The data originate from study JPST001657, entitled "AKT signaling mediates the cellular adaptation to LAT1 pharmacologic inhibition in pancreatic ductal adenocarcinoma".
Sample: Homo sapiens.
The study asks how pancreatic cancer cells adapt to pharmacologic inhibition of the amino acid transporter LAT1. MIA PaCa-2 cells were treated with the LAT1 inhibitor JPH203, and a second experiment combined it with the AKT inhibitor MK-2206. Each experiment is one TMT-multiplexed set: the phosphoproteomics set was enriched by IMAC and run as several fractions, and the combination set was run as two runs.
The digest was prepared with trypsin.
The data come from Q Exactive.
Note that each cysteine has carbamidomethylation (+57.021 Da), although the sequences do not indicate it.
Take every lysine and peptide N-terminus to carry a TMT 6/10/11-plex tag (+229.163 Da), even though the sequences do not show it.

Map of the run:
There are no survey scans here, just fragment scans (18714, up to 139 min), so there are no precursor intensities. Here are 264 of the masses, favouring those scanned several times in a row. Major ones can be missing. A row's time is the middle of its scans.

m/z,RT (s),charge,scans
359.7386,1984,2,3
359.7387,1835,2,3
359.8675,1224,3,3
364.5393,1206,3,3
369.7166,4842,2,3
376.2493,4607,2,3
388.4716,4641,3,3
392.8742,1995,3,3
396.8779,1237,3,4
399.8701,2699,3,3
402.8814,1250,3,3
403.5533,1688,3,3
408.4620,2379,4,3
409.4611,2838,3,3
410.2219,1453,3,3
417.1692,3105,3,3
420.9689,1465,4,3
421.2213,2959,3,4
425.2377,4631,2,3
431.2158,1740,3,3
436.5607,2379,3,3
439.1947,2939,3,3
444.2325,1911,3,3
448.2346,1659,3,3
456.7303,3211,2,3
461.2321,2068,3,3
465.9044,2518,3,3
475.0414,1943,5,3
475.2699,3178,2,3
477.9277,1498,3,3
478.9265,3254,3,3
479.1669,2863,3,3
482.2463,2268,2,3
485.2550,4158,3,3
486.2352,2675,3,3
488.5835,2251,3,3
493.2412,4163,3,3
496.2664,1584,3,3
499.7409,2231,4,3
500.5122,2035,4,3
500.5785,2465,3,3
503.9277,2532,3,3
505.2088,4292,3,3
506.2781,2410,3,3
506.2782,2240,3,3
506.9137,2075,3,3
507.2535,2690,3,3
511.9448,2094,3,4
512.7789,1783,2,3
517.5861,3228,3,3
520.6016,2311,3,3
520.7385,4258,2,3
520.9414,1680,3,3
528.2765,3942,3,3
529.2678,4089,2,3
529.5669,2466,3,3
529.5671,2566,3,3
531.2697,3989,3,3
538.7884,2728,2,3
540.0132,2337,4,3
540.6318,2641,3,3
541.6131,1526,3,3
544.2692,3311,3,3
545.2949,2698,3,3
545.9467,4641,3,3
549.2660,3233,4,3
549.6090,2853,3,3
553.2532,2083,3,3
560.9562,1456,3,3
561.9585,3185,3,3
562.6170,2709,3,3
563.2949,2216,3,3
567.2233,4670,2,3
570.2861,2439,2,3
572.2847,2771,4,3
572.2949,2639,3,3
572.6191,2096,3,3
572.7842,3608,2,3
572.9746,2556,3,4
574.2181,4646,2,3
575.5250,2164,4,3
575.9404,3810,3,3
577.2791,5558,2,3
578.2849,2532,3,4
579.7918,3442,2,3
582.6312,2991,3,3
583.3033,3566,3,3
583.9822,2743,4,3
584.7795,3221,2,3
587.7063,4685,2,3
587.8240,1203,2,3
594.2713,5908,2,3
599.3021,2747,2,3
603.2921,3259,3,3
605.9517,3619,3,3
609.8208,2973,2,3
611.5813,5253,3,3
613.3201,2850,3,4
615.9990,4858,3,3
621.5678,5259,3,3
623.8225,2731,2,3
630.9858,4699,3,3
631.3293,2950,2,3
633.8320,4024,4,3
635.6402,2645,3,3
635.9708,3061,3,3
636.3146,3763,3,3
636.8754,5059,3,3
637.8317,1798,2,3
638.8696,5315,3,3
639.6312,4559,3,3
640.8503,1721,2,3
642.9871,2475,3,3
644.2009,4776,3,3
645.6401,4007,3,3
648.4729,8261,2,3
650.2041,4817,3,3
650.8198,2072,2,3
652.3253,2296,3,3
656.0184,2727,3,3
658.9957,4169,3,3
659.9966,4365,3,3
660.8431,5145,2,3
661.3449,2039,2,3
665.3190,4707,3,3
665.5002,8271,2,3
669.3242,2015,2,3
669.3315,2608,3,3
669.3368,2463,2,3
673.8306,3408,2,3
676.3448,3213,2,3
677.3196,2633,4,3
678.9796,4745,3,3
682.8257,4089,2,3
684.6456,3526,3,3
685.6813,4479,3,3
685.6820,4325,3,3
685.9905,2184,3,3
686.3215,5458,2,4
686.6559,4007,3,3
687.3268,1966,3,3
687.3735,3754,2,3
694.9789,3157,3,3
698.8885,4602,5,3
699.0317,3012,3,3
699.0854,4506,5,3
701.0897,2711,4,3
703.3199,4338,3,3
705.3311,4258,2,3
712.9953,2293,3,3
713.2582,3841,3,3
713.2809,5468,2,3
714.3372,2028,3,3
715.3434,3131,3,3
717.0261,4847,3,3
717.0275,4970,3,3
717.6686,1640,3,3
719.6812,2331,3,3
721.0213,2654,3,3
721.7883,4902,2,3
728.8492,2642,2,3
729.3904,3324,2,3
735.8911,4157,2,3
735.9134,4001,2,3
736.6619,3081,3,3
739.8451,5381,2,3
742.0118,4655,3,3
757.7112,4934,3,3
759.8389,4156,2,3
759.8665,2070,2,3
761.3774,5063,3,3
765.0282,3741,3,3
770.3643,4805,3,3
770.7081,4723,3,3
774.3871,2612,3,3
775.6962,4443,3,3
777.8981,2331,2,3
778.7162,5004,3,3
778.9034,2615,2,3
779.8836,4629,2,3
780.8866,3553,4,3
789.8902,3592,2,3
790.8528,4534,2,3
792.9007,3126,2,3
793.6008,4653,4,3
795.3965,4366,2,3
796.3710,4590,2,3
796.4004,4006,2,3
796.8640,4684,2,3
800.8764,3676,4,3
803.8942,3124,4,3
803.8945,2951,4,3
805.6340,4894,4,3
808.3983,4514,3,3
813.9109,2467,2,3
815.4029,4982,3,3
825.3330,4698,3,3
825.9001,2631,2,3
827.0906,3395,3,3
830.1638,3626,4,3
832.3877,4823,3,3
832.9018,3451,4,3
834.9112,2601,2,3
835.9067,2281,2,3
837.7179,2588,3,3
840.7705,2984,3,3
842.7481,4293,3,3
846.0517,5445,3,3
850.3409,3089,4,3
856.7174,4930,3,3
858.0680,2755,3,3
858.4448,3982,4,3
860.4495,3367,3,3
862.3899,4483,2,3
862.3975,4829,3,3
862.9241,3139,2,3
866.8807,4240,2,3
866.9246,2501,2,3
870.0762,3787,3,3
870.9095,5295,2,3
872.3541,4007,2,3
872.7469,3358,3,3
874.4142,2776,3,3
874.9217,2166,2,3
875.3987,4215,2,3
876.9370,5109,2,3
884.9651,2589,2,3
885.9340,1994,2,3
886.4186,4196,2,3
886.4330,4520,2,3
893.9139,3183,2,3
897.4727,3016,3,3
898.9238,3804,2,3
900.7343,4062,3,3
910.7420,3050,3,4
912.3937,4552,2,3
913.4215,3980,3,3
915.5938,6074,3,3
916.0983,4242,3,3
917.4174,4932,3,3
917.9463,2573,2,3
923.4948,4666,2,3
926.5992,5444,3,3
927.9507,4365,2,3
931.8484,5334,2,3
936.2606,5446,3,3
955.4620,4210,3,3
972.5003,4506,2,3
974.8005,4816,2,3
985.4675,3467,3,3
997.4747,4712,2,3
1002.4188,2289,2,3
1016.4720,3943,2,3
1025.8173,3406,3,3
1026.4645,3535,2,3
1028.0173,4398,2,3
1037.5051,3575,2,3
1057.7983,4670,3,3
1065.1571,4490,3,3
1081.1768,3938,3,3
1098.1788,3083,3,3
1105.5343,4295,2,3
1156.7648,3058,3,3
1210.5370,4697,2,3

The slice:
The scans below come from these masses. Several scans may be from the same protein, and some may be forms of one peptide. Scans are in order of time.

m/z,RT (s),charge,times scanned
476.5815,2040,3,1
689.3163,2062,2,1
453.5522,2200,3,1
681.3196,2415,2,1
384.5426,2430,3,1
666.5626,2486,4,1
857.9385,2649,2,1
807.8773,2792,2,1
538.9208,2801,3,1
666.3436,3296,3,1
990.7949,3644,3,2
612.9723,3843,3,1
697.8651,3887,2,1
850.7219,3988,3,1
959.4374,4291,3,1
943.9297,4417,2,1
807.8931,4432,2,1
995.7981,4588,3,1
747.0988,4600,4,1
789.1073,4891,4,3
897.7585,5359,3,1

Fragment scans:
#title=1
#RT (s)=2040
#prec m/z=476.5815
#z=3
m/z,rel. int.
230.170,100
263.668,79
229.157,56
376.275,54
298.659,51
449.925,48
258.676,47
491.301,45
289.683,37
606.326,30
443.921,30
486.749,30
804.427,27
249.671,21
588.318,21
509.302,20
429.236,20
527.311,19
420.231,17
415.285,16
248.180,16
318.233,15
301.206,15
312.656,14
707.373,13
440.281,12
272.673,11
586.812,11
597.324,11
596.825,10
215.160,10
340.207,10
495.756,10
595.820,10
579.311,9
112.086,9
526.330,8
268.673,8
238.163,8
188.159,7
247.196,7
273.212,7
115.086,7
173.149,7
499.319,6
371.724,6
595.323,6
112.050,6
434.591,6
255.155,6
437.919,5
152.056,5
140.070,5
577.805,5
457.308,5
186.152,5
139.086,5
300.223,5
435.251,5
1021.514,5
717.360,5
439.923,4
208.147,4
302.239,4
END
Marked peaks: y1 +K at 376.275, y2 +D at 491.301, y3 +D at 606.326, y4 +T at 707.373, y5 +P at 804.427, b1 +A at 301.206, b2 +R at 457.308, b2^2+ at 229.157, b3^2+ +S[+79.9663] at 312.656, y3-H2O at 588.318, b2-NH3 at 440.281, b3-H3PO4 at 526.330, b3-H3PO4^2+ at 263.668, b6-H3PO4^2+ at 420.231, a1 at 273.212, precursor-H3PO4^3+ at 443.921, Imm-R-NH3 at 112.086, whole tag at 230.170
Proposed sequence: ARS[+79.9663]PTDDK
Match probability: 0.99
Source protein: Serine/threonine-protein kinase PRP4 homolog (PRP4K, Q13523)

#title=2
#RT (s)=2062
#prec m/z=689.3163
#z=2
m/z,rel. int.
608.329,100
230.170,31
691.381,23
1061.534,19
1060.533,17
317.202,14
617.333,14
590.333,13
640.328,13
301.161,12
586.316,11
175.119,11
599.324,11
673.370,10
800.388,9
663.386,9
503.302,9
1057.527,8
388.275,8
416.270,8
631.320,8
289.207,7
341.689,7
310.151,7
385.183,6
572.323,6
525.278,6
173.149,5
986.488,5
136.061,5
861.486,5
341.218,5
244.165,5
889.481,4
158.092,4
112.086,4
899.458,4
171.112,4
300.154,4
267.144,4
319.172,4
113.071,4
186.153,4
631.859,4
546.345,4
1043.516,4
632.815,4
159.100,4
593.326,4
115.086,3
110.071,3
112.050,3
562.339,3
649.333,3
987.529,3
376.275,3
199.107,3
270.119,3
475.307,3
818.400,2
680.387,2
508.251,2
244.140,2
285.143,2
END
Marked peaks: y1 +R at 175.119, b1 +S at 317.202, b2 +V at 416.270, b3 +S at 503.302, b4 +S at 590.333, b5 +T at 691.381, b7 +PT at 889.481, y1-NH3 at 158.092, y2-H3PO4 at 244.140, b4-H2O at 572.323, b5-H2O at 673.370, a1 at 289.207, a2 at 388.275, a3 at 475.307, a4 at 562.339, a5 at 663.386, a7 at 861.486, precursor-H3PO4^2+ at 640.328, TPT internal at 300.154, Imm-R-NH3 at 112.086, whole tag at 230.170
Proposed sequence: SVSSTPTM[+15.9949]S[+79.9663]R
Match probability: 0.95
Source protein: TATA element modulatory factor (TMF1, P82094)

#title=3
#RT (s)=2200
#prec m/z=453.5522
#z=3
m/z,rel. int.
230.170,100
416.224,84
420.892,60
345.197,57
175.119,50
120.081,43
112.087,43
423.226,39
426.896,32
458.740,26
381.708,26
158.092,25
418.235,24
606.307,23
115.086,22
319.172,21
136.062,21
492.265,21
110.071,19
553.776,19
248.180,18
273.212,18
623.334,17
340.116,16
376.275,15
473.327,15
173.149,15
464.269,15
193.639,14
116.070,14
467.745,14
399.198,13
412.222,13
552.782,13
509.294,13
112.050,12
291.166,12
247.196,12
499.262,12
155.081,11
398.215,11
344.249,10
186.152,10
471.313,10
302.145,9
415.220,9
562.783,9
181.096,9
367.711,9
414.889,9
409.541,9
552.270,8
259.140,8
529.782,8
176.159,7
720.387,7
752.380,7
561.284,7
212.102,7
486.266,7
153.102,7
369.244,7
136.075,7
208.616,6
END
Marked peaks: y1 +R at 175.119, y3 +GS at 319.172, y4 +P at 416.224, y4^2+ at 208.616, b1 +D at 345.197, b2 +F at 492.265, b3 +N at 606.307, b4^2+ +R at 381.708, y1-NH3 at 158.092, y3-NH3 at 302.145, y4-H2O at 398.215, y4-NH3 at 399.198, y5-H3PO4 at 499.262, y8-H3PO4^2+ at 458.740, b5-H3PO4^2+ at 423.226, a2 at 464.269, precursor-H3PO4^3+ at 420.892, PG internal at 155.081, Imm-R-NH3 at 112.087, Imm-F at 120.081, whole tag at 230.170
Proposed sequence: DFNRT[+79.9663]PGSR
Match probability: 0.99
Source protein: Pumilio homolog 2 (PUM2, Q8TB72)

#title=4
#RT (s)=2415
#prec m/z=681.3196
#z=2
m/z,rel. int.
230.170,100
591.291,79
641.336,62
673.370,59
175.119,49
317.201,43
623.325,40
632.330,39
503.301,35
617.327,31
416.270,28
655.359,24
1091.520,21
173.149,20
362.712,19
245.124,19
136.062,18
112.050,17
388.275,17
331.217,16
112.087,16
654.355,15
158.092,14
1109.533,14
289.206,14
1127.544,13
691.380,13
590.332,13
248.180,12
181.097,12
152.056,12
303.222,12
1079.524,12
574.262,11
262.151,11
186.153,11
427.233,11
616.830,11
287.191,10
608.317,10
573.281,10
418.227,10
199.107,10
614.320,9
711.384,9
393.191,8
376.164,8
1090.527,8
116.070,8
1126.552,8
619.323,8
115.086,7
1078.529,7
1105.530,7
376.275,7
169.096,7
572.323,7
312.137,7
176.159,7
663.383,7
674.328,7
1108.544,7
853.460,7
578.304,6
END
Compared with scan 2, the neutral mass is about 15.99 Da lighter. Recurring here: scan 2's b1, b2, b3, b4 and y1.
Marked peaks: y1 +R at 175.119, y2 +S at 262.151, y3 +M at 393.191, y5 +PT at 591.291, b1 +S at 317.201, b2 +V at 416.270, b3 +S at 503.301, b4 +S at 590.332, y1-NH3 at 158.092, y2-NH3 at 245.124, y3-NH3 at 376.164, y5-H2O at 573.281, y5-NH3 at 574.262, y6-H3PO4 at 674.328, b4-H2O at 572.323, b5-H3PO4 at 673.370, a1 at 289.206, a2 at 388.275, precursor-H3PO4^2+ at 632.330, PT-H2O internal at 181.097, PT internal at 199.107, Imm-R-NH3 at 112.087, whole tag at 230.170
Proposed sequence: SVSST[+79.9663]PTMSR
Match probability: 0.95
Source protein: TATA element modulatory factor (TMF1, P82094)

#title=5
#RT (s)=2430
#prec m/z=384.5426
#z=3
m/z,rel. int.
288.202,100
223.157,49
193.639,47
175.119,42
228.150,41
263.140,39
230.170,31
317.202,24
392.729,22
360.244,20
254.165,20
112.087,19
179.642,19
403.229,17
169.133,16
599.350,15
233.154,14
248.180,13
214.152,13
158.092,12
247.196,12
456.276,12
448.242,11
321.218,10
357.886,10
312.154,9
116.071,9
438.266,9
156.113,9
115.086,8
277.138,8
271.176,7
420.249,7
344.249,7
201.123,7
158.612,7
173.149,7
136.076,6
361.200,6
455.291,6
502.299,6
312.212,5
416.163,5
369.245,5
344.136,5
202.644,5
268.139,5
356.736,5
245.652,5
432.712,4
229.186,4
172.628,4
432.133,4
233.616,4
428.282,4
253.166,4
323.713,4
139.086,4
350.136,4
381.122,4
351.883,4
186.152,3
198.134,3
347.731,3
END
Marked peaks: y1 +R at 175.119, y2 +L at 288.202, y3 +D at 403.229, y4 +V at 502.299, y5 +P at 599.350, b1^2+ +R at 193.639, b2^2+ +S[+79.9663] at 277.138, b5^2+ +PVD at 432.712, y1-NH3 at 158.092, y2-NH3 at 271.176, b2-H3PO4 at 455.291, b2-H3PO4^2+ at 228.150, precursor-H3PO4^3+ at 351.883, PVD internal at 312.154, Imm-R-NH3 at 112.087, whole tag at 230.170
Proposed sequence: RS[+79.9663]PVDLR
Match probability: 0.99
Source protein: Serine/threonine-protein kinase PRP4 homolog (PRP4K, Q13523)

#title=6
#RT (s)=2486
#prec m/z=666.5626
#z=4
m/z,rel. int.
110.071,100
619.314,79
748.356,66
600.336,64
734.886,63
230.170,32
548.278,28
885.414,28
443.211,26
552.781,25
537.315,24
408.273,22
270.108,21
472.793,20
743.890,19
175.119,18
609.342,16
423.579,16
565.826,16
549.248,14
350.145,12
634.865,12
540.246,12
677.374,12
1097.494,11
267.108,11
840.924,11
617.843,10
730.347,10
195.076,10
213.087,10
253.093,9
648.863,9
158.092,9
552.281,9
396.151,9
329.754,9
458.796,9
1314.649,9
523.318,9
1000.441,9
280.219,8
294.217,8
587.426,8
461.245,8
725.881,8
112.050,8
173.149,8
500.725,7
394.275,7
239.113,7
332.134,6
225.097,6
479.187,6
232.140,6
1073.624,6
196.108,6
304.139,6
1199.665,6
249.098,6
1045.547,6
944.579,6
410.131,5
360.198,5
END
Marked peaks: y1 +R at 175.119, y2 +G at 232.140, y3 +Q at 360.198, y4 +T at 461.245, y5 +S at 548.278, y6 +A at 619.314, y7 +E at 748.356, y8 +H at 885.414, y8^2+ at 443.211, y9 +D at 1000.441, y9^2+ at 500.725, y10 +P at 1097.494, y10^2+ at 549.248, b1 +K at 587.426, b1^2+ at 294.217, b3^2+ +VE at 408.273, b4 +E at 944.579, b4^2+ at 472.793, b5 +E at 1073.624, b5^2+ at 537.315, b6^2+ +G at 565.826, y1-NH3 at 158.092, y7-H2O at 730.347, y10-H2O^2+ at 540.246, b7-H3PO4 at 1199.665, b7-H3PO4^2+ at 600.336, b8-H3PO4^2+ at 648.863, b9-H3PO4^2+ at 677.374, b10-H3PO4^2+ at 734.886, b12-H3PO4^2+ at 840.924, DP internal at 213.087, DH-CO internal at 225.097, HE-CO internal at 239.113, HE-H2O internal at 249.098, DH internal at 253.093, HE internal at 267.108, PGD internal at 270.108, PDH internal at 350.145, PDHE internal at 479.187, Imm-H at 110.071, whole tag at 230.170
Proposed sequence: KVEEEGS[+79.9663]PGDPDHEASTQGR
Match probability: 0.99
Source protein: Opioid growth factor receptor (OGFR, Q9NZT2)

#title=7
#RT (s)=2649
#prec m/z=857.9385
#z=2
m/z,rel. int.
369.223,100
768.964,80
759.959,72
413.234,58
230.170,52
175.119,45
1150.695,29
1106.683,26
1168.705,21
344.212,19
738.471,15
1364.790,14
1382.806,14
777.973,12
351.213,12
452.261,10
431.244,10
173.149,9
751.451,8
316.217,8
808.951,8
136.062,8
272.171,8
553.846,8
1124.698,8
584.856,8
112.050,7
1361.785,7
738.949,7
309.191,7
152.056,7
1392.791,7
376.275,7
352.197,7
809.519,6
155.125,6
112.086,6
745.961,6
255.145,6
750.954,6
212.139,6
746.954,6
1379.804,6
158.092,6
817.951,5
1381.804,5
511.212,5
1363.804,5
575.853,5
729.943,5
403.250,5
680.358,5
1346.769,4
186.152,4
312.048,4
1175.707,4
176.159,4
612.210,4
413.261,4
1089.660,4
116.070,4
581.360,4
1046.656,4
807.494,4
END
Marked peaks: y1 +R at 175.119, y2 +P at 272.171, y3 +P at 369.223, b1 +N at 344.212, b2 +S[+79.9663] at 511.212, y1-NH3 at 158.092, y2-NH3 at 255.145, y3-H2O at 351.213, y3-NH3 at 352.197, y4-H3PO4 at 452.261, y5-H3PO4 at 809.519, y8-H3PO4 at 1106.683, y8-H3PO4^2+ at 553.846, b2-H3PO4 at 413.234, a1 at 316.217, precursor-H3PO4^2+ at 808.951, Imm-R-NH3 at 112.086, whole tag at 230.170
Proposed sequence: NS[+79.9663]PVTKT[+79.9663]PPR
Match probability: 0.99
Source protein: Eukaryotic translation initiation factor 4E-binding protein 1 (EIF4EBP1, Q13541)

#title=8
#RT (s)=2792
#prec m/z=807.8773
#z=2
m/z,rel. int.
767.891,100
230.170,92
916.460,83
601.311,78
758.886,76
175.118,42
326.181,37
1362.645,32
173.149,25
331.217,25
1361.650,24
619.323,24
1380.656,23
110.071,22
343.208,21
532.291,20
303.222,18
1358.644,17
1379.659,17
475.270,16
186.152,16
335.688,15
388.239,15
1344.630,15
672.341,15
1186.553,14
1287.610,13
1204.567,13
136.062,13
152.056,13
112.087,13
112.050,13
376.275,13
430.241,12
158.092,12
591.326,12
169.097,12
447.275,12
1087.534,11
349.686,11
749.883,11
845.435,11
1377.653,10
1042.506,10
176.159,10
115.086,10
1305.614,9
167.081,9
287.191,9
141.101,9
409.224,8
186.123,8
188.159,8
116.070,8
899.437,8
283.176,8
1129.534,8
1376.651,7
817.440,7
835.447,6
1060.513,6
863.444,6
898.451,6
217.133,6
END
Marked peaks: y1 +R at 175.118, y3 +PA at 343.208, y4 +S at 430.241, y7 +AGN at 672.341, y9 +PF at 916.460, b1 +T at 331.217, b2 +G at 388.239, b3 +S at 475.270, b4 +G at 532.291, y1-NH3 at 158.092, y3-NH3 at 326.181, y9-H2O at 898.451, y9-NH3 at 899.437, y11-H3PO4 at 1042.506, y12-H3PO4 at 1129.534, y13-H3PO4 at 1186.553, b7-H3PO4 at 845.435, b10-H3PO4 at 1087.534, a1 at 303.222, a3 at 447.275, precursor-H3PO4^2+ at 758.886, PA-CO internal at 141.101, PA internal at 169.097, Imm-R-NH3 at 112.087, whole tag at 230.170
Proposed sequence: TGSGS[+79.9663]PFAGNSPAR
Match probability: 0.98
Source protein: Zinc finger CCCH domain-containing protein 4 (ZC3H4, Q9UPT8)

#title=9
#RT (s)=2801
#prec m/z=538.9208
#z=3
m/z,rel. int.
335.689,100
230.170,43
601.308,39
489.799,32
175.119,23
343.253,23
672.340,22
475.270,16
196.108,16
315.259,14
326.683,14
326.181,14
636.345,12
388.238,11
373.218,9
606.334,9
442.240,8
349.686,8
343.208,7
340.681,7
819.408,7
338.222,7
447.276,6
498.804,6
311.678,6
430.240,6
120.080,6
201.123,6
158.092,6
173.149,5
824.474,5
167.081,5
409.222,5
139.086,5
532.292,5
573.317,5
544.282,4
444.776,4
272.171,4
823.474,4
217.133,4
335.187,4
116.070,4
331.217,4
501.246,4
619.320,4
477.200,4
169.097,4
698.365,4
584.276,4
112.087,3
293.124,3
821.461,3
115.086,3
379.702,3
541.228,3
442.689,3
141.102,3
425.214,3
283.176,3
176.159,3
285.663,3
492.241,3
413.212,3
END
Same neutral mass as scan 8, at another charge and at about the same time. The peaks in common include scan 8's b1, b2, b3, b4, y1, y3, y4 and y7.
Marked peaks: y1 +R at 175.119, y3 +PA at 343.208, y4 +S at 430.240, y5 +N at 544.282, y6 +G at 601.308, y7 +A at 672.340, y8 +F at 819.408, b1 +T at 331.217, b2 +G at 388.238, b3 +S at 475.270, b4 +G at 532.292, y1-NH3 at 158.092, y3-NH3 at 326.181, y4-NH3 at 413.212, y6-NH3 at 584.276, b6-H3PO4 at 698.365, a3 at 447.276, Imm-R-NH3 at 112.087, Imm-F at 120.080, whole tag at 230.170
Proposed sequence: TGSGS[+79.9663]PFAGNSPAR
Match probability: 0.99
Source protein: Zinc finger CCCH domain-containing protein 4 (ZC3H4, Q9UPT8)

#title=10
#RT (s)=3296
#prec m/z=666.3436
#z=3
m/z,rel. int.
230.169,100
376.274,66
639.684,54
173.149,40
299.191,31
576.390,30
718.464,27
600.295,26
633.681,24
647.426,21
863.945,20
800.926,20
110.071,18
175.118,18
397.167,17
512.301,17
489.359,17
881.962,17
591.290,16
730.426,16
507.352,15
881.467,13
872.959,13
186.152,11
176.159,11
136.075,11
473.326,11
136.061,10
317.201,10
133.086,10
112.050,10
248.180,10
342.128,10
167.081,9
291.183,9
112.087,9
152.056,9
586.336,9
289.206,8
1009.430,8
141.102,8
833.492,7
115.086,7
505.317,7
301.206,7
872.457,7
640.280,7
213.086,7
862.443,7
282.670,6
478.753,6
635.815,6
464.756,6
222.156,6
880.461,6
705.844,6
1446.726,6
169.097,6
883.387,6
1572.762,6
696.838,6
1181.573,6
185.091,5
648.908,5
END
Marked peaks: y1 +K at 376.274, y2 +L at 489.359, y3 +S at 576.390, y4 +A at 647.426, y5 +A at 718.464, y6 +D at 833.492, y13^2+ at 800.926, b1 +S[+79.9663] at 397.167, b9^2+ at 640.280, b9-H3PO4 at 1181.573, b9-H3PO4^2+ at 591.290, b12-H3PO4^2+ at 705.844, precursor-H3PO4^3+ at 633.681, Imm-R-NH3 at 112.087, whole tag at 230.169
Proposed sequence: S[+79.9663]PAREGEQDAASLK
Match probability: 0.99
Source protein: Zinc finger CCCH domain-containing protein 4 (ZC3H4, Q9UPT8)

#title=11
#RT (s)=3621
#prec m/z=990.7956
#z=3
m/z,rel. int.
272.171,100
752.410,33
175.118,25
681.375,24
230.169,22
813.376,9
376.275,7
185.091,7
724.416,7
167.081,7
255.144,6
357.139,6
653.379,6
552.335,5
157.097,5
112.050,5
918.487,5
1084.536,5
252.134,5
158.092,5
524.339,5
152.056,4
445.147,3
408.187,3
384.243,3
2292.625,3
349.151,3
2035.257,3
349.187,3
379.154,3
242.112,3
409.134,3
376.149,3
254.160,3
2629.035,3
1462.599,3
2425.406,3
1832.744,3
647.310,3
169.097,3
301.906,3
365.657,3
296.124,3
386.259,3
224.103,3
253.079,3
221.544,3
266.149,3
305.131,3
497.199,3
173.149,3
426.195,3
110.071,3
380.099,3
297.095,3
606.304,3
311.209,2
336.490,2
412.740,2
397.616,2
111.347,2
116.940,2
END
Marked peaks: y1 +R at 175.118, y2 +P at 272.171, y5 +PYD at 647.310, y10 at 1084.536, b2 +PG at 384.243, b4 +PA at 552.335, b5 +E at 681.375, b6 +A at 752.410, y1-NH3 at 158.092, y2-H2O at 254.160, y2-NH3 at 255.144, b8-H3PO4 at 918.487, a4 at 524.339, a5 at 653.379, a6 at 724.416, SP-CO internal at 157.097, SP-H2O internal at 167.081, PA internal at 169.097, SP internal at 185.091, PSG-H2O internal at 224.103, PSG internal at 242.112, PPA internal at 266.149, PSGD internal at 357.139, PYD internal at 376.149, whole tag at 230.169
Proposed sequence: PGPAEAPS[+79.9663]PTASPSGDASPPATAPYDPR
Match probability: 0.40
Competing matches: PGPAEAPSPTASPSGDAS[+79.9663]PPATAPYDPR (confidence 0.25); PGPAEAPSPTAS[+79.9663]PSGDASPPATAPYDPR (confidence 0.15); something else (confidence 0.20)
The fragments leave the site open.
Source protein: Zinc finger CCCH domain-containing protein 4 (ZC3H4, Q9UPT8)

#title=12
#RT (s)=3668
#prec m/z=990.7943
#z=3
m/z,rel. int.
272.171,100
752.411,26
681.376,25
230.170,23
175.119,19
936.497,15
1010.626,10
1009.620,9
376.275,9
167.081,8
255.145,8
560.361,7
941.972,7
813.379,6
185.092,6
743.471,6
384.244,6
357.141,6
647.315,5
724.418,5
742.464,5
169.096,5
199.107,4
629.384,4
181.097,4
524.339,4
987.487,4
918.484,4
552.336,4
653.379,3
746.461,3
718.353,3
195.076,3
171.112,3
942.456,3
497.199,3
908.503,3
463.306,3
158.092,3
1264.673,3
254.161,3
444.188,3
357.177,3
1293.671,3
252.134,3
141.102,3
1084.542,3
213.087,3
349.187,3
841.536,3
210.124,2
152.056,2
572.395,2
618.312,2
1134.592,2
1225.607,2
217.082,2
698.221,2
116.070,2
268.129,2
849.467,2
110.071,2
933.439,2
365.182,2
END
Marked peaks: y1 +R at 175.119, y2 +P at 272.171, y5 +PYD at 647.315, y6 +A at 718.353, y9 +PAT at 987.487, y10 +P at 1084.542, b2 +PG at 384.244, b4 +PA at 552.336, b5 +E at 681.376, b6 +A at 752.411, b7 +P at 849.467, b8 +S at 936.497, b10 +PT at 1134.592, y1-NH3 at 158.092, y2-H2O at 254.161, y2-NH3 at 255.145, b8-H2O at 918.484, a4 at 524.339, a5 at 653.379, a6 at 724.418, a8 at 908.503, PA-CO internal at 141.102, PS-H2O internal at 167.081, PA internal at 169.096, PT-CO internal at 171.112, PT-H2O internal at 181.097, PS internal at 185.092, PT internal at 199.107, DP internal at 213.087, PSGD internal at 357.141, SPTA internal at 357.177, whole tag at 230.170
Proposed sequence: PGPAEAPSPTASPSGDAS[+79.9663]PPATAPYDPR
Match probability: 0.50
Competing matches: PGPAEAPSPTAS[+79.9663]PSGDASPPATAPYDPR (confidence 0.30); PGPAEAPSPTASPS[+79.9663]GDASPPATAPYDPR (confidence 0.10)
The fragments leave the site open.
Source protein: Zinc finger CCCH domain-containing protein 4 (ZC3H4, Q9UPT8)

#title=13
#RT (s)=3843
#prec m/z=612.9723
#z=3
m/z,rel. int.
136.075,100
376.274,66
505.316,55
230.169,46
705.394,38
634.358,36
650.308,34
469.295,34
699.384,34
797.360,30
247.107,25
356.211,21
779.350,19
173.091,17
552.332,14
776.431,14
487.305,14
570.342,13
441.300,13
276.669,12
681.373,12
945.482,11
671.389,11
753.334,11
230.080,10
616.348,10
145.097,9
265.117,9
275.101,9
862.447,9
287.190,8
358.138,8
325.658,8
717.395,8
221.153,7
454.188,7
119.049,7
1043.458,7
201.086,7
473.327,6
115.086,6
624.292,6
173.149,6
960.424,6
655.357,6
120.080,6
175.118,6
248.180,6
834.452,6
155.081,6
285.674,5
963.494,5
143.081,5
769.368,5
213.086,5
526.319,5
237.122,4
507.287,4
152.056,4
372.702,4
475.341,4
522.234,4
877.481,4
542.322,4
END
Marked peaks: y1 +K at 376.274, y2 +E at 505.316, y3 +E at 634.358, y4 +A at 705.394, y5 +A at 776.431, y6 +T at 877.481, b1 +G at 287.190, b2 +S[+79.9663] at 454.188, b5 +ITE at 797.360, b6 +Y at 960.424, y2-H2O at 487.305, y3-H2O at 616.348, b2-H3PO4 at 356.211, b3-H3PO4 at 469.295, b4-H3PO4 at 570.342, b4-H2O at 650.308, b5-H3PO4 at 699.384, b5-H2O at 779.350, b6-H3PO4 at 862.447, b7-H3PO4 at 963.494, b7-H2O at 1043.458, a5 at 769.368, AA-CO internal at 115.086, AA internal at 143.081, TA-CO internal at 145.097, TA-H2O internal at 155.081, TA internal at 173.091, AE internal at 201.086, YT-CO internal at 237.122, YT-H2O internal at 247.107, YT internal at 265.117, Imm-Y at 136.075, whole tag at 230.169
Proposed sequence: GS[+79.9663]ITEYTAAEEK
Match probability: 0.99
Source protein: BCL2/adenovirus E1B 19 kDa protein-interacting protein 2 (BNIP2, Q12982)

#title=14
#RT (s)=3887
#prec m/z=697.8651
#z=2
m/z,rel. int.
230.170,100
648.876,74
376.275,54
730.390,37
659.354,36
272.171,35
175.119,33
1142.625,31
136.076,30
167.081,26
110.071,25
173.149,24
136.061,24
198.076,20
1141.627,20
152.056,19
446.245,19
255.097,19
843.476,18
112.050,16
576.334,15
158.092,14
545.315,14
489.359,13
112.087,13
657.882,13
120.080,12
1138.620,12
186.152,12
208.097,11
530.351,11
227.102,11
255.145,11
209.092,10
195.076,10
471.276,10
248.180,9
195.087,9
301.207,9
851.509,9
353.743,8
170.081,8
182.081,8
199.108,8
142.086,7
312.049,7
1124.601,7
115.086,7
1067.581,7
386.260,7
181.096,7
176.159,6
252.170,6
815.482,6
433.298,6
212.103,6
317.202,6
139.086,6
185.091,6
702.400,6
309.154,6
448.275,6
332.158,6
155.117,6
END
Marked peaks: y1 +R at 175.119, y2 +P at 272.171, b1 +S at 317.202, b2 +E at 446.245, b3 +V at 545.315, b4 +N at 659.354, b5 +A at 730.390, b6 +I at 843.476, y1-NH3 at 158.092, y2-NH3 at 255.145, y8-H3PO4 at 851.509, a5 at 702.400, a6 at 815.482, precursor-H3PO4^2+ at 648.876, Imm-R-NH3 at 112.087, whole tag at 230.170
Proposed sequence: SEVNAILS[+79.9663]PR
Match probability: 0.99
Source protein: Pumilio homolog 2 (PUM2, Q8TB72)

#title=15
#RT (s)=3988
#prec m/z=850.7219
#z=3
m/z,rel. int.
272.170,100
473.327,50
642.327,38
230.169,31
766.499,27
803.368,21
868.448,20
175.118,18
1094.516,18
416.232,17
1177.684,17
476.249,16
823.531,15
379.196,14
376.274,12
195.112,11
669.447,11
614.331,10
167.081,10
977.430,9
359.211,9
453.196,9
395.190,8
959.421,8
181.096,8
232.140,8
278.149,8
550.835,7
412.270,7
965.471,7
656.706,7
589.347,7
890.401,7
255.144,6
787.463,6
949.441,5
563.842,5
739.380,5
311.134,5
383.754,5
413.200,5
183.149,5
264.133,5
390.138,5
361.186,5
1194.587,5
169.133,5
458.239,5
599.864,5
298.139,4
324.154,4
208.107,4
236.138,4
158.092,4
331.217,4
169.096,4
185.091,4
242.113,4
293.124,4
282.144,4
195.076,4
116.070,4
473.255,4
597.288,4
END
Marked peaks: y1 +R at 175.118, y2 +P at 272.170, y8 at 868.448, b2 +AD at 416.232, b3 +G at 473.255, b7 at 803.368, b8 +S at 890.401, b9 +S at 977.430, y1-NH3 at 158.092, y2-NH3 at 255.144, b9-H2O at 959.421, a9 at 949.441, SPG internal at 242.113, PSP-H2O internal at 264.133, PSP internal at 282.144, PLSD internal at 413.200, PSPLSD internal at 597.288, whole tag at 230.169
Proposed sequence: ADGGTGDSSPSPGSS[+79.9663]LPSPLSDPR
Match probability: 0.40
Competing matches: ADGGTGDSSPSPGS[+79.9663]SLPSPLSDPR (confidence 0.25); ADGGTGDSSPS[+79.9663]PGSSLPSPLSDPR (confidence 0.20); something else (confidence 0.15)
The fragments leave the site open.
Source protein: Protein bicaudal D homolog 2 (BICD2, Q8TD16)

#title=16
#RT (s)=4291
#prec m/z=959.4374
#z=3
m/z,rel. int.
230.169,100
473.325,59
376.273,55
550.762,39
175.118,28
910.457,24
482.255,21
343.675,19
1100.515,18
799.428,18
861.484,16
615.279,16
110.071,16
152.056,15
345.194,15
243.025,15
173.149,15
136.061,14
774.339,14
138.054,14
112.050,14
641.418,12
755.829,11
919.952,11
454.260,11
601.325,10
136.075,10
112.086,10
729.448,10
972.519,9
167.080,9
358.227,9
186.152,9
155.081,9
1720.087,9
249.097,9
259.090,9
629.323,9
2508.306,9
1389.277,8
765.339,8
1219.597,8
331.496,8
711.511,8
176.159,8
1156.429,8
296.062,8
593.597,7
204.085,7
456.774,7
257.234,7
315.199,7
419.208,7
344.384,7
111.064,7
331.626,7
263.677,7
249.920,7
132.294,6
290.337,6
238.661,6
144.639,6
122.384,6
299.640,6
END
Marked peaks: y1 +K at 376.273, y2 +P at 473.325, b1 +D at 345.194, b2 +H at 482.255, b3 +F at 629.323, b4^2+ +G at 343.675, b5 +L at 799.428, b8 +EGD at 1100.515, b8^2+ at 550.762, b9^2+ +E at 615.279, y4-H3PO4 at 641.418, y7-H3PO4 at 972.519, b6-H2O at 910.457, a2 at 454.260, a3 at 601.325, Imm-H at 110.071, whole tag at 230.169
Proposed sequence: DHFGLEGDEESTM[+15.9949]LEDSVS[+79.9663]PK
Match probability: 0.50
Competing matches: DHFGLEGDEES[+79.9663]TM[+15.9949]LEDSVSPK (confidence 0.25); DHFGLEGDEEST[+79.9663]M[+15.9949]LEDSVSPK (confidence 0.20)
The fragments leave the site open.
Source protein: Talin-1 (TLN1, Q9Y490)

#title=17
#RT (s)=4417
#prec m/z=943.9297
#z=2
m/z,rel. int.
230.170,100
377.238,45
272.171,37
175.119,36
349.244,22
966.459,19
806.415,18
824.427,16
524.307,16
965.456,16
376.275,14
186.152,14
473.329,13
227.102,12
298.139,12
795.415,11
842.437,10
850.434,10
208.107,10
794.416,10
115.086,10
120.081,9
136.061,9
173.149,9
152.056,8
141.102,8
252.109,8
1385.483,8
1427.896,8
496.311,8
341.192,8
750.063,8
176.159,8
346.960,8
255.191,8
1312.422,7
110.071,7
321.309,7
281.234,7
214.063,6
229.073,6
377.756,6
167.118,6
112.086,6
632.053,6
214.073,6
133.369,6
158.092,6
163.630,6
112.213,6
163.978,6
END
Marked peaks: y1 +R at 175.119, y2 +P at 272.171, b1 +F at 377.238, b2 +F at 524.307, b5 +PND at 850.434, b6 +D at 965.456, y1-NH3 at 158.092, y3-H3PO4 at 341.192, y8-H3PO4 at 824.427, a1 at 349.244, a2 at 496.311, PEA internal at 298.139, Imm-R-NH3 at 112.086, Imm-F at 120.081, whole tag at 230.170
Proposed sequence: FFPNDDPEAVSS[+79.9663]PR
Match probability: 0.95
Source protein: Ribosomal protein S6 kinase delta-1 (RPS6KC1, Q96S38)

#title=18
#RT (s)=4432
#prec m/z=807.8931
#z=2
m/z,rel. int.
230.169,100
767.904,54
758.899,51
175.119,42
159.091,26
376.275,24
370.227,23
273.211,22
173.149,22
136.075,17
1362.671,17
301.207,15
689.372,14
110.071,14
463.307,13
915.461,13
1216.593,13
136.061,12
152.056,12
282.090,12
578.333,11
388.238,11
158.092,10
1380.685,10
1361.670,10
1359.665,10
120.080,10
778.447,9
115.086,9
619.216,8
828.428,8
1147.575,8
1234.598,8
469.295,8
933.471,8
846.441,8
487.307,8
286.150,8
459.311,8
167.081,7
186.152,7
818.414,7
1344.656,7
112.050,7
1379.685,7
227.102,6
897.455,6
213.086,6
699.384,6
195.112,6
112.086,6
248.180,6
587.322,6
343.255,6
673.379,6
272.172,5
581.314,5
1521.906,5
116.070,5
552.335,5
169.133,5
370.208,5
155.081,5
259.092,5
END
Marked peaks: y1 +R at 175.119, y6 at 689.372, y7 +E at 818.414, b1 +A at 301.207, b2 +S at 388.238, b3 +V at 487.307, y1-NH3 at 158.092, y3-NH3 at 286.150, y11-H3PO4 at 1216.593, b2-H2O at 370.227, b3-H2O at 469.295, b5-H3PO4 at 699.384, b6-H3PO4 at 828.428, b7-H3PO4 at 915.461, a1 at 273.211, a3 at 459.311, precursor-H3PO4^2+ at 758.899, Imm-R-NH3 at 112.086, Imm-W at 159.091, whole tag at 230.169
Proposed sequence: ASVT[+79.9663]EESWLGAR
Match probability: 0.75
Competing matches: AS[+79.9663]VTEESWLGAR (confidence 0.25)
The fragments leave the site open.
Source protein: Nuclear factor of activated T-cells, cytoplasmic 1 (NFATC1, O95644)

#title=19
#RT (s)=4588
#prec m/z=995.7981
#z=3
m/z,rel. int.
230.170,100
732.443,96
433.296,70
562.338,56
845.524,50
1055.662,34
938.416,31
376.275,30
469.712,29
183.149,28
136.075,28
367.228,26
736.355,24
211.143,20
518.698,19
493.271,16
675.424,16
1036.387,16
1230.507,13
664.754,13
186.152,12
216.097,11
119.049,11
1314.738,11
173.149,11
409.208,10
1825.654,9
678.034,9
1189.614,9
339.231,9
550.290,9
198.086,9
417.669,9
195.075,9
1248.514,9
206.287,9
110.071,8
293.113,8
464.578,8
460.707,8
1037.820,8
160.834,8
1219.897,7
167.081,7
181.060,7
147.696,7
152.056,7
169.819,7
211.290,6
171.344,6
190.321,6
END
Marked peaks: y1 +K at 376.275, y2 +G at 433.296, y3 +E at 562.338, y4 +L at 675.424, y5 +G at 732.443, y6 +L at 845.524, y8 +PL at 1055.662, y11 +SGD at 1314.738, b1 +H at 367.228, b6^2+ at 417.669, b8 +SD at 1036.387, b8^2+ at 518.698, b10^2+ +YE at 664.754, b3-H3PO4 at 493.271, b4-H3PO4 at 550.290, b6-H3PO4 at 736.355, b8-H3PO4 at 938.416, b8-H3PO4^2+ at 469.712, b10-H3PO4 at 1230.507, a1 at 339.231, PL-CO internal at 183.149, NT-H2O internal at 198.086, PL internal at 211.143, NT internal at 216.097, YE internal at 293.113, Imm-H at 110.071, Imm-Y at 136.075, whole tag at 230.170
Proposed sequence: HGS[+79.9663]GADSDYENTQSGDPLLGLEGK
Match probability: 0.95
Source protein: ARF GTPase-activating protein GIT1 (GIT1, Q9Y2X7)

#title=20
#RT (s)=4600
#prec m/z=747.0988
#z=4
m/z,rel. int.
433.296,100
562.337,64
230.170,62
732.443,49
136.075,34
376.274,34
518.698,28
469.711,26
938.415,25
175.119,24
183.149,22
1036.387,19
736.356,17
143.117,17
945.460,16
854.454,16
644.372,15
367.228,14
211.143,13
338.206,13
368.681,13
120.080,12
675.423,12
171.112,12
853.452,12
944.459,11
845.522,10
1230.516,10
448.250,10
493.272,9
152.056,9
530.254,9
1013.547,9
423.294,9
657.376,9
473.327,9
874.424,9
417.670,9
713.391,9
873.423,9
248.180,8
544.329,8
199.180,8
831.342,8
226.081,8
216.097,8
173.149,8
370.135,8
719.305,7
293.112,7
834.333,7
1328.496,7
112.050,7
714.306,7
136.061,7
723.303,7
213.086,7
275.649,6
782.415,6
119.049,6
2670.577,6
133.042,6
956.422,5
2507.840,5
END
Same neutral mass as scan 19, in a different charge state and at about the same time. Shared peaks include that scan's b8, b8^2+, y1, y2, y3, y4, y5 and y6.
Marked peaks: y1 +K at 376.274, y2 +G at 433.296, y3 +E at 562.337, y4 +L at 675.423, y5 +G at 732.443, y6 +L at 845.522, b1 +H at 367.228, b5 at 719.305, b6 +D at 834.333, b6^2+ at 417.670, b8 +SD at 1036.387, b8^2+ at 518.698, b10 +YE at 1328.496, y3-H2O at 544.329, y12-NH3^2+ at 713.391, b3-H3PO4 at 493.272, b4-H3PO4^2+ at 275.649, b6-H3PO4 at 736.356, b6-H3PO4^2+ at 368.681, b8-H3PO4 at 938.415, b8-H3PO4^2+ at 469.711, b10-H3PO4 at 1230.516, b12-H3PO4^2+ at 723.303, LG-CO internal at 143.117, LG internal at 171.112, PL-CO internal at 183.149, PL internal at 211.143, DP internal at 213.086, NT internal at 216.097, YE internal at 293.112, Imm-Y at 136.075, whole tag at 230.170
Proposed sequence: HGS[+79.9663]GADSDYENTQSGDPLLGLEGK
Match probability: 0.99
Source protein: ARF GTPase-activating protein GIT1 (GIT1, Q9Y2X7)

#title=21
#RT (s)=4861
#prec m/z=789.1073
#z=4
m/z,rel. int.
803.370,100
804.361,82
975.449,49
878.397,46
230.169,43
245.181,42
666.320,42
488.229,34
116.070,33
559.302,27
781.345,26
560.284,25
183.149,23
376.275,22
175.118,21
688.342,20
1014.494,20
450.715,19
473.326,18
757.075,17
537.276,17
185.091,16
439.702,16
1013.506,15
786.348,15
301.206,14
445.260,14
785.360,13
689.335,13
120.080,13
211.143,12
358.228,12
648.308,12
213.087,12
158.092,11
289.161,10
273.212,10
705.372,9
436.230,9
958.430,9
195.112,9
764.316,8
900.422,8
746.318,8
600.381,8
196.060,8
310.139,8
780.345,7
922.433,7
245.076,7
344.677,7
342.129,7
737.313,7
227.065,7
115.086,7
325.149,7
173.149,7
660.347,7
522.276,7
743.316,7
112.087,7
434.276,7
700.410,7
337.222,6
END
Marked peaks: -
Proposed sequence: unidentified

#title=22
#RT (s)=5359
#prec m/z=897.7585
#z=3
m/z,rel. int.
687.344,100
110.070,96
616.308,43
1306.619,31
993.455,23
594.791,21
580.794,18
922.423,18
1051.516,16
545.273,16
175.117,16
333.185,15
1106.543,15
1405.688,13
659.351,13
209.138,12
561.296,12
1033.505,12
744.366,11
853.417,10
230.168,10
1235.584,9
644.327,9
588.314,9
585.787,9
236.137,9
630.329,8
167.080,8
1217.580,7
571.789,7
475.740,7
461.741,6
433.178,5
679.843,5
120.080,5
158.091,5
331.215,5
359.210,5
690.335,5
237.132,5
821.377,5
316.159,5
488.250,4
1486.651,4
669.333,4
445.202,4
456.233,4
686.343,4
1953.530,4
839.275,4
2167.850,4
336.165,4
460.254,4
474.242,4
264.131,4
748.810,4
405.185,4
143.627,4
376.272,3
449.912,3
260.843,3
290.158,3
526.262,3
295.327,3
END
Marked peaks: y1 +R at 175.117, y3 +SA at 333.185, y5 +VE at 561.296, y6 +E at 690.335, y7 +M at 821.377, y8 +T at 922.423, y9 +A at 993.455, y10 +L at 1106.543, y11 +E at 1235.584, y12 +A at 1306.619, y13 +V at 1405.688, b1 +E at 359.210, b2 +E at 488.250, b3 +G at 545.273, b4 +A at 616.308, b5 +A at 687.344, y1-NH3 at 158.091, y3-NH3 at 316.159, y4-NH3 at 445.202, y11-H2O at 1217.580, b5-H2O at 669.333, b7-H3PO4 at 853.417, b9-H3PO4 at 1051.516, b10-H3PO4^2+ at 594.791, b11-H3PO4^2+ at 644.327, b12-H3PO4^2+ at 679.843, b13-H3PO4^2+ at 744.366, a1 at 331.215, a2 at 460.254, a4 at 588.314, a5 at 659.351, HV-CO internal at 209.138, HV internal at 237.132, PTH internal at 336.165, Imm-H at 110.070, whole tag at 230.168
Proposed sequence: EEGAAPS[+79.9663]PTHVAELATMEVESAR
Match probability: 0.98
Source protein: Sorting nexin-15 (SNX15, Q9NRS6)

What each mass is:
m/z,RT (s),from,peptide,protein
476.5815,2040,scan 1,ARS[+79.9663]PTDDK,PRP4K
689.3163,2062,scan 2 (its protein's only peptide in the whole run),SVSSTPTM[+15.9949]S[+79.9663]R,TMF1 (rests on one peptide)
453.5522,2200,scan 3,DFNRT[+79.9663]PGSR,PUM2
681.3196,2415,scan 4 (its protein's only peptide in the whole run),SVSST[+79.9663]PTMSR,TMF1 (rests on one peptide)
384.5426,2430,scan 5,RS[+79.9663]PVDLR,PRP4K
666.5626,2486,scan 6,KVEEEGS[+79.9663]PGDPDHEASTQGR,OGFR
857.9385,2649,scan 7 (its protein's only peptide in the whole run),NS[+79.9663]PVTKT[+79.9663]PPR,EIF4EBP1 (rests on one peptide)
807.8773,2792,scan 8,TGSGS[+79.9663]PFAGNSPAR,ZC3H4
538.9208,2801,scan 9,TGSGS[+79.9663]PFAGNSPAR,ZC3H4
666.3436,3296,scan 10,S[+79.9663]PAREGEQDAASLK,ZC3H4
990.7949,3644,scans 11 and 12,PGPAEAPSPTASPSGDAS[+79.9663]PPATAPYDPR (site uncertain),ZC3H4
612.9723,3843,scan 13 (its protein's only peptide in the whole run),GS[+79.9663]ITEYTAAEEK,BNIP2 (rests on one peptide)
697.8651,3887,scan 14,SEVNAILS[+79.9663]PR,PUM2
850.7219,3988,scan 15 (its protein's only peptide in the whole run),ADGGTGDSSPSPGSS[+79.9663]LPSPLSDPR (site uncertain),BICD2 (rests on one peptide)
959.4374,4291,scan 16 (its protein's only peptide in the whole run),DHFGLEGDEESTM[+15.9949]LEDSVS[+79.9663]PK (site uncertain),TLN1 (rests on one peptide)
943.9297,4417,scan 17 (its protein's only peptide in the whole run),FFPNDDPEAVSS[+79.9663]PR,RPS6KC1 (rests on one peptide)
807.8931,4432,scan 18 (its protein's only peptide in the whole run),ASVT[+79.9663]EESWLGAR (site uncertain),NFATC1 (rests on one peptide)
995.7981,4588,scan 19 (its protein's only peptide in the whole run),HGS[+79.9663]GADSDYENTQSGDPLLGLEGK,GIT1 (rests on one peptide)
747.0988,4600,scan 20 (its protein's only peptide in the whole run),HGS[+79.9663]GADSDYENTQSGDPLLGLEGK,GIT1 (rests on one peptide)
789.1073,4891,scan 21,unlabelled,-
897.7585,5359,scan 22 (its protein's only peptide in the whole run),EEGAAPS[+79.9663]PTHVAELATMEVESAR,SNX15 (rests on one peptide)

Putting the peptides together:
- Scans 1 and 5: 2 peptides of Serine/threonine-protein kinase PRP4 homolog (PRP4K, Q13523). These scans cover residues 255-262 and 293-299 of its 1007 residues.
- Scans 3 and 14: 2 peptides of Pumilio homolog 2 (PUM2, Q8TB72). These scans cover residues 75-84 and 171-179 of its 1066 residues.
- Scans 8, 9, 10, 11 and 12: 3 peptides of Zinc finger CCCH domain-containing protein 4 (ZC3H4, Q9UPT8). These scans cover residues 1097-1124 and 1265-1288 of its 1303 residues.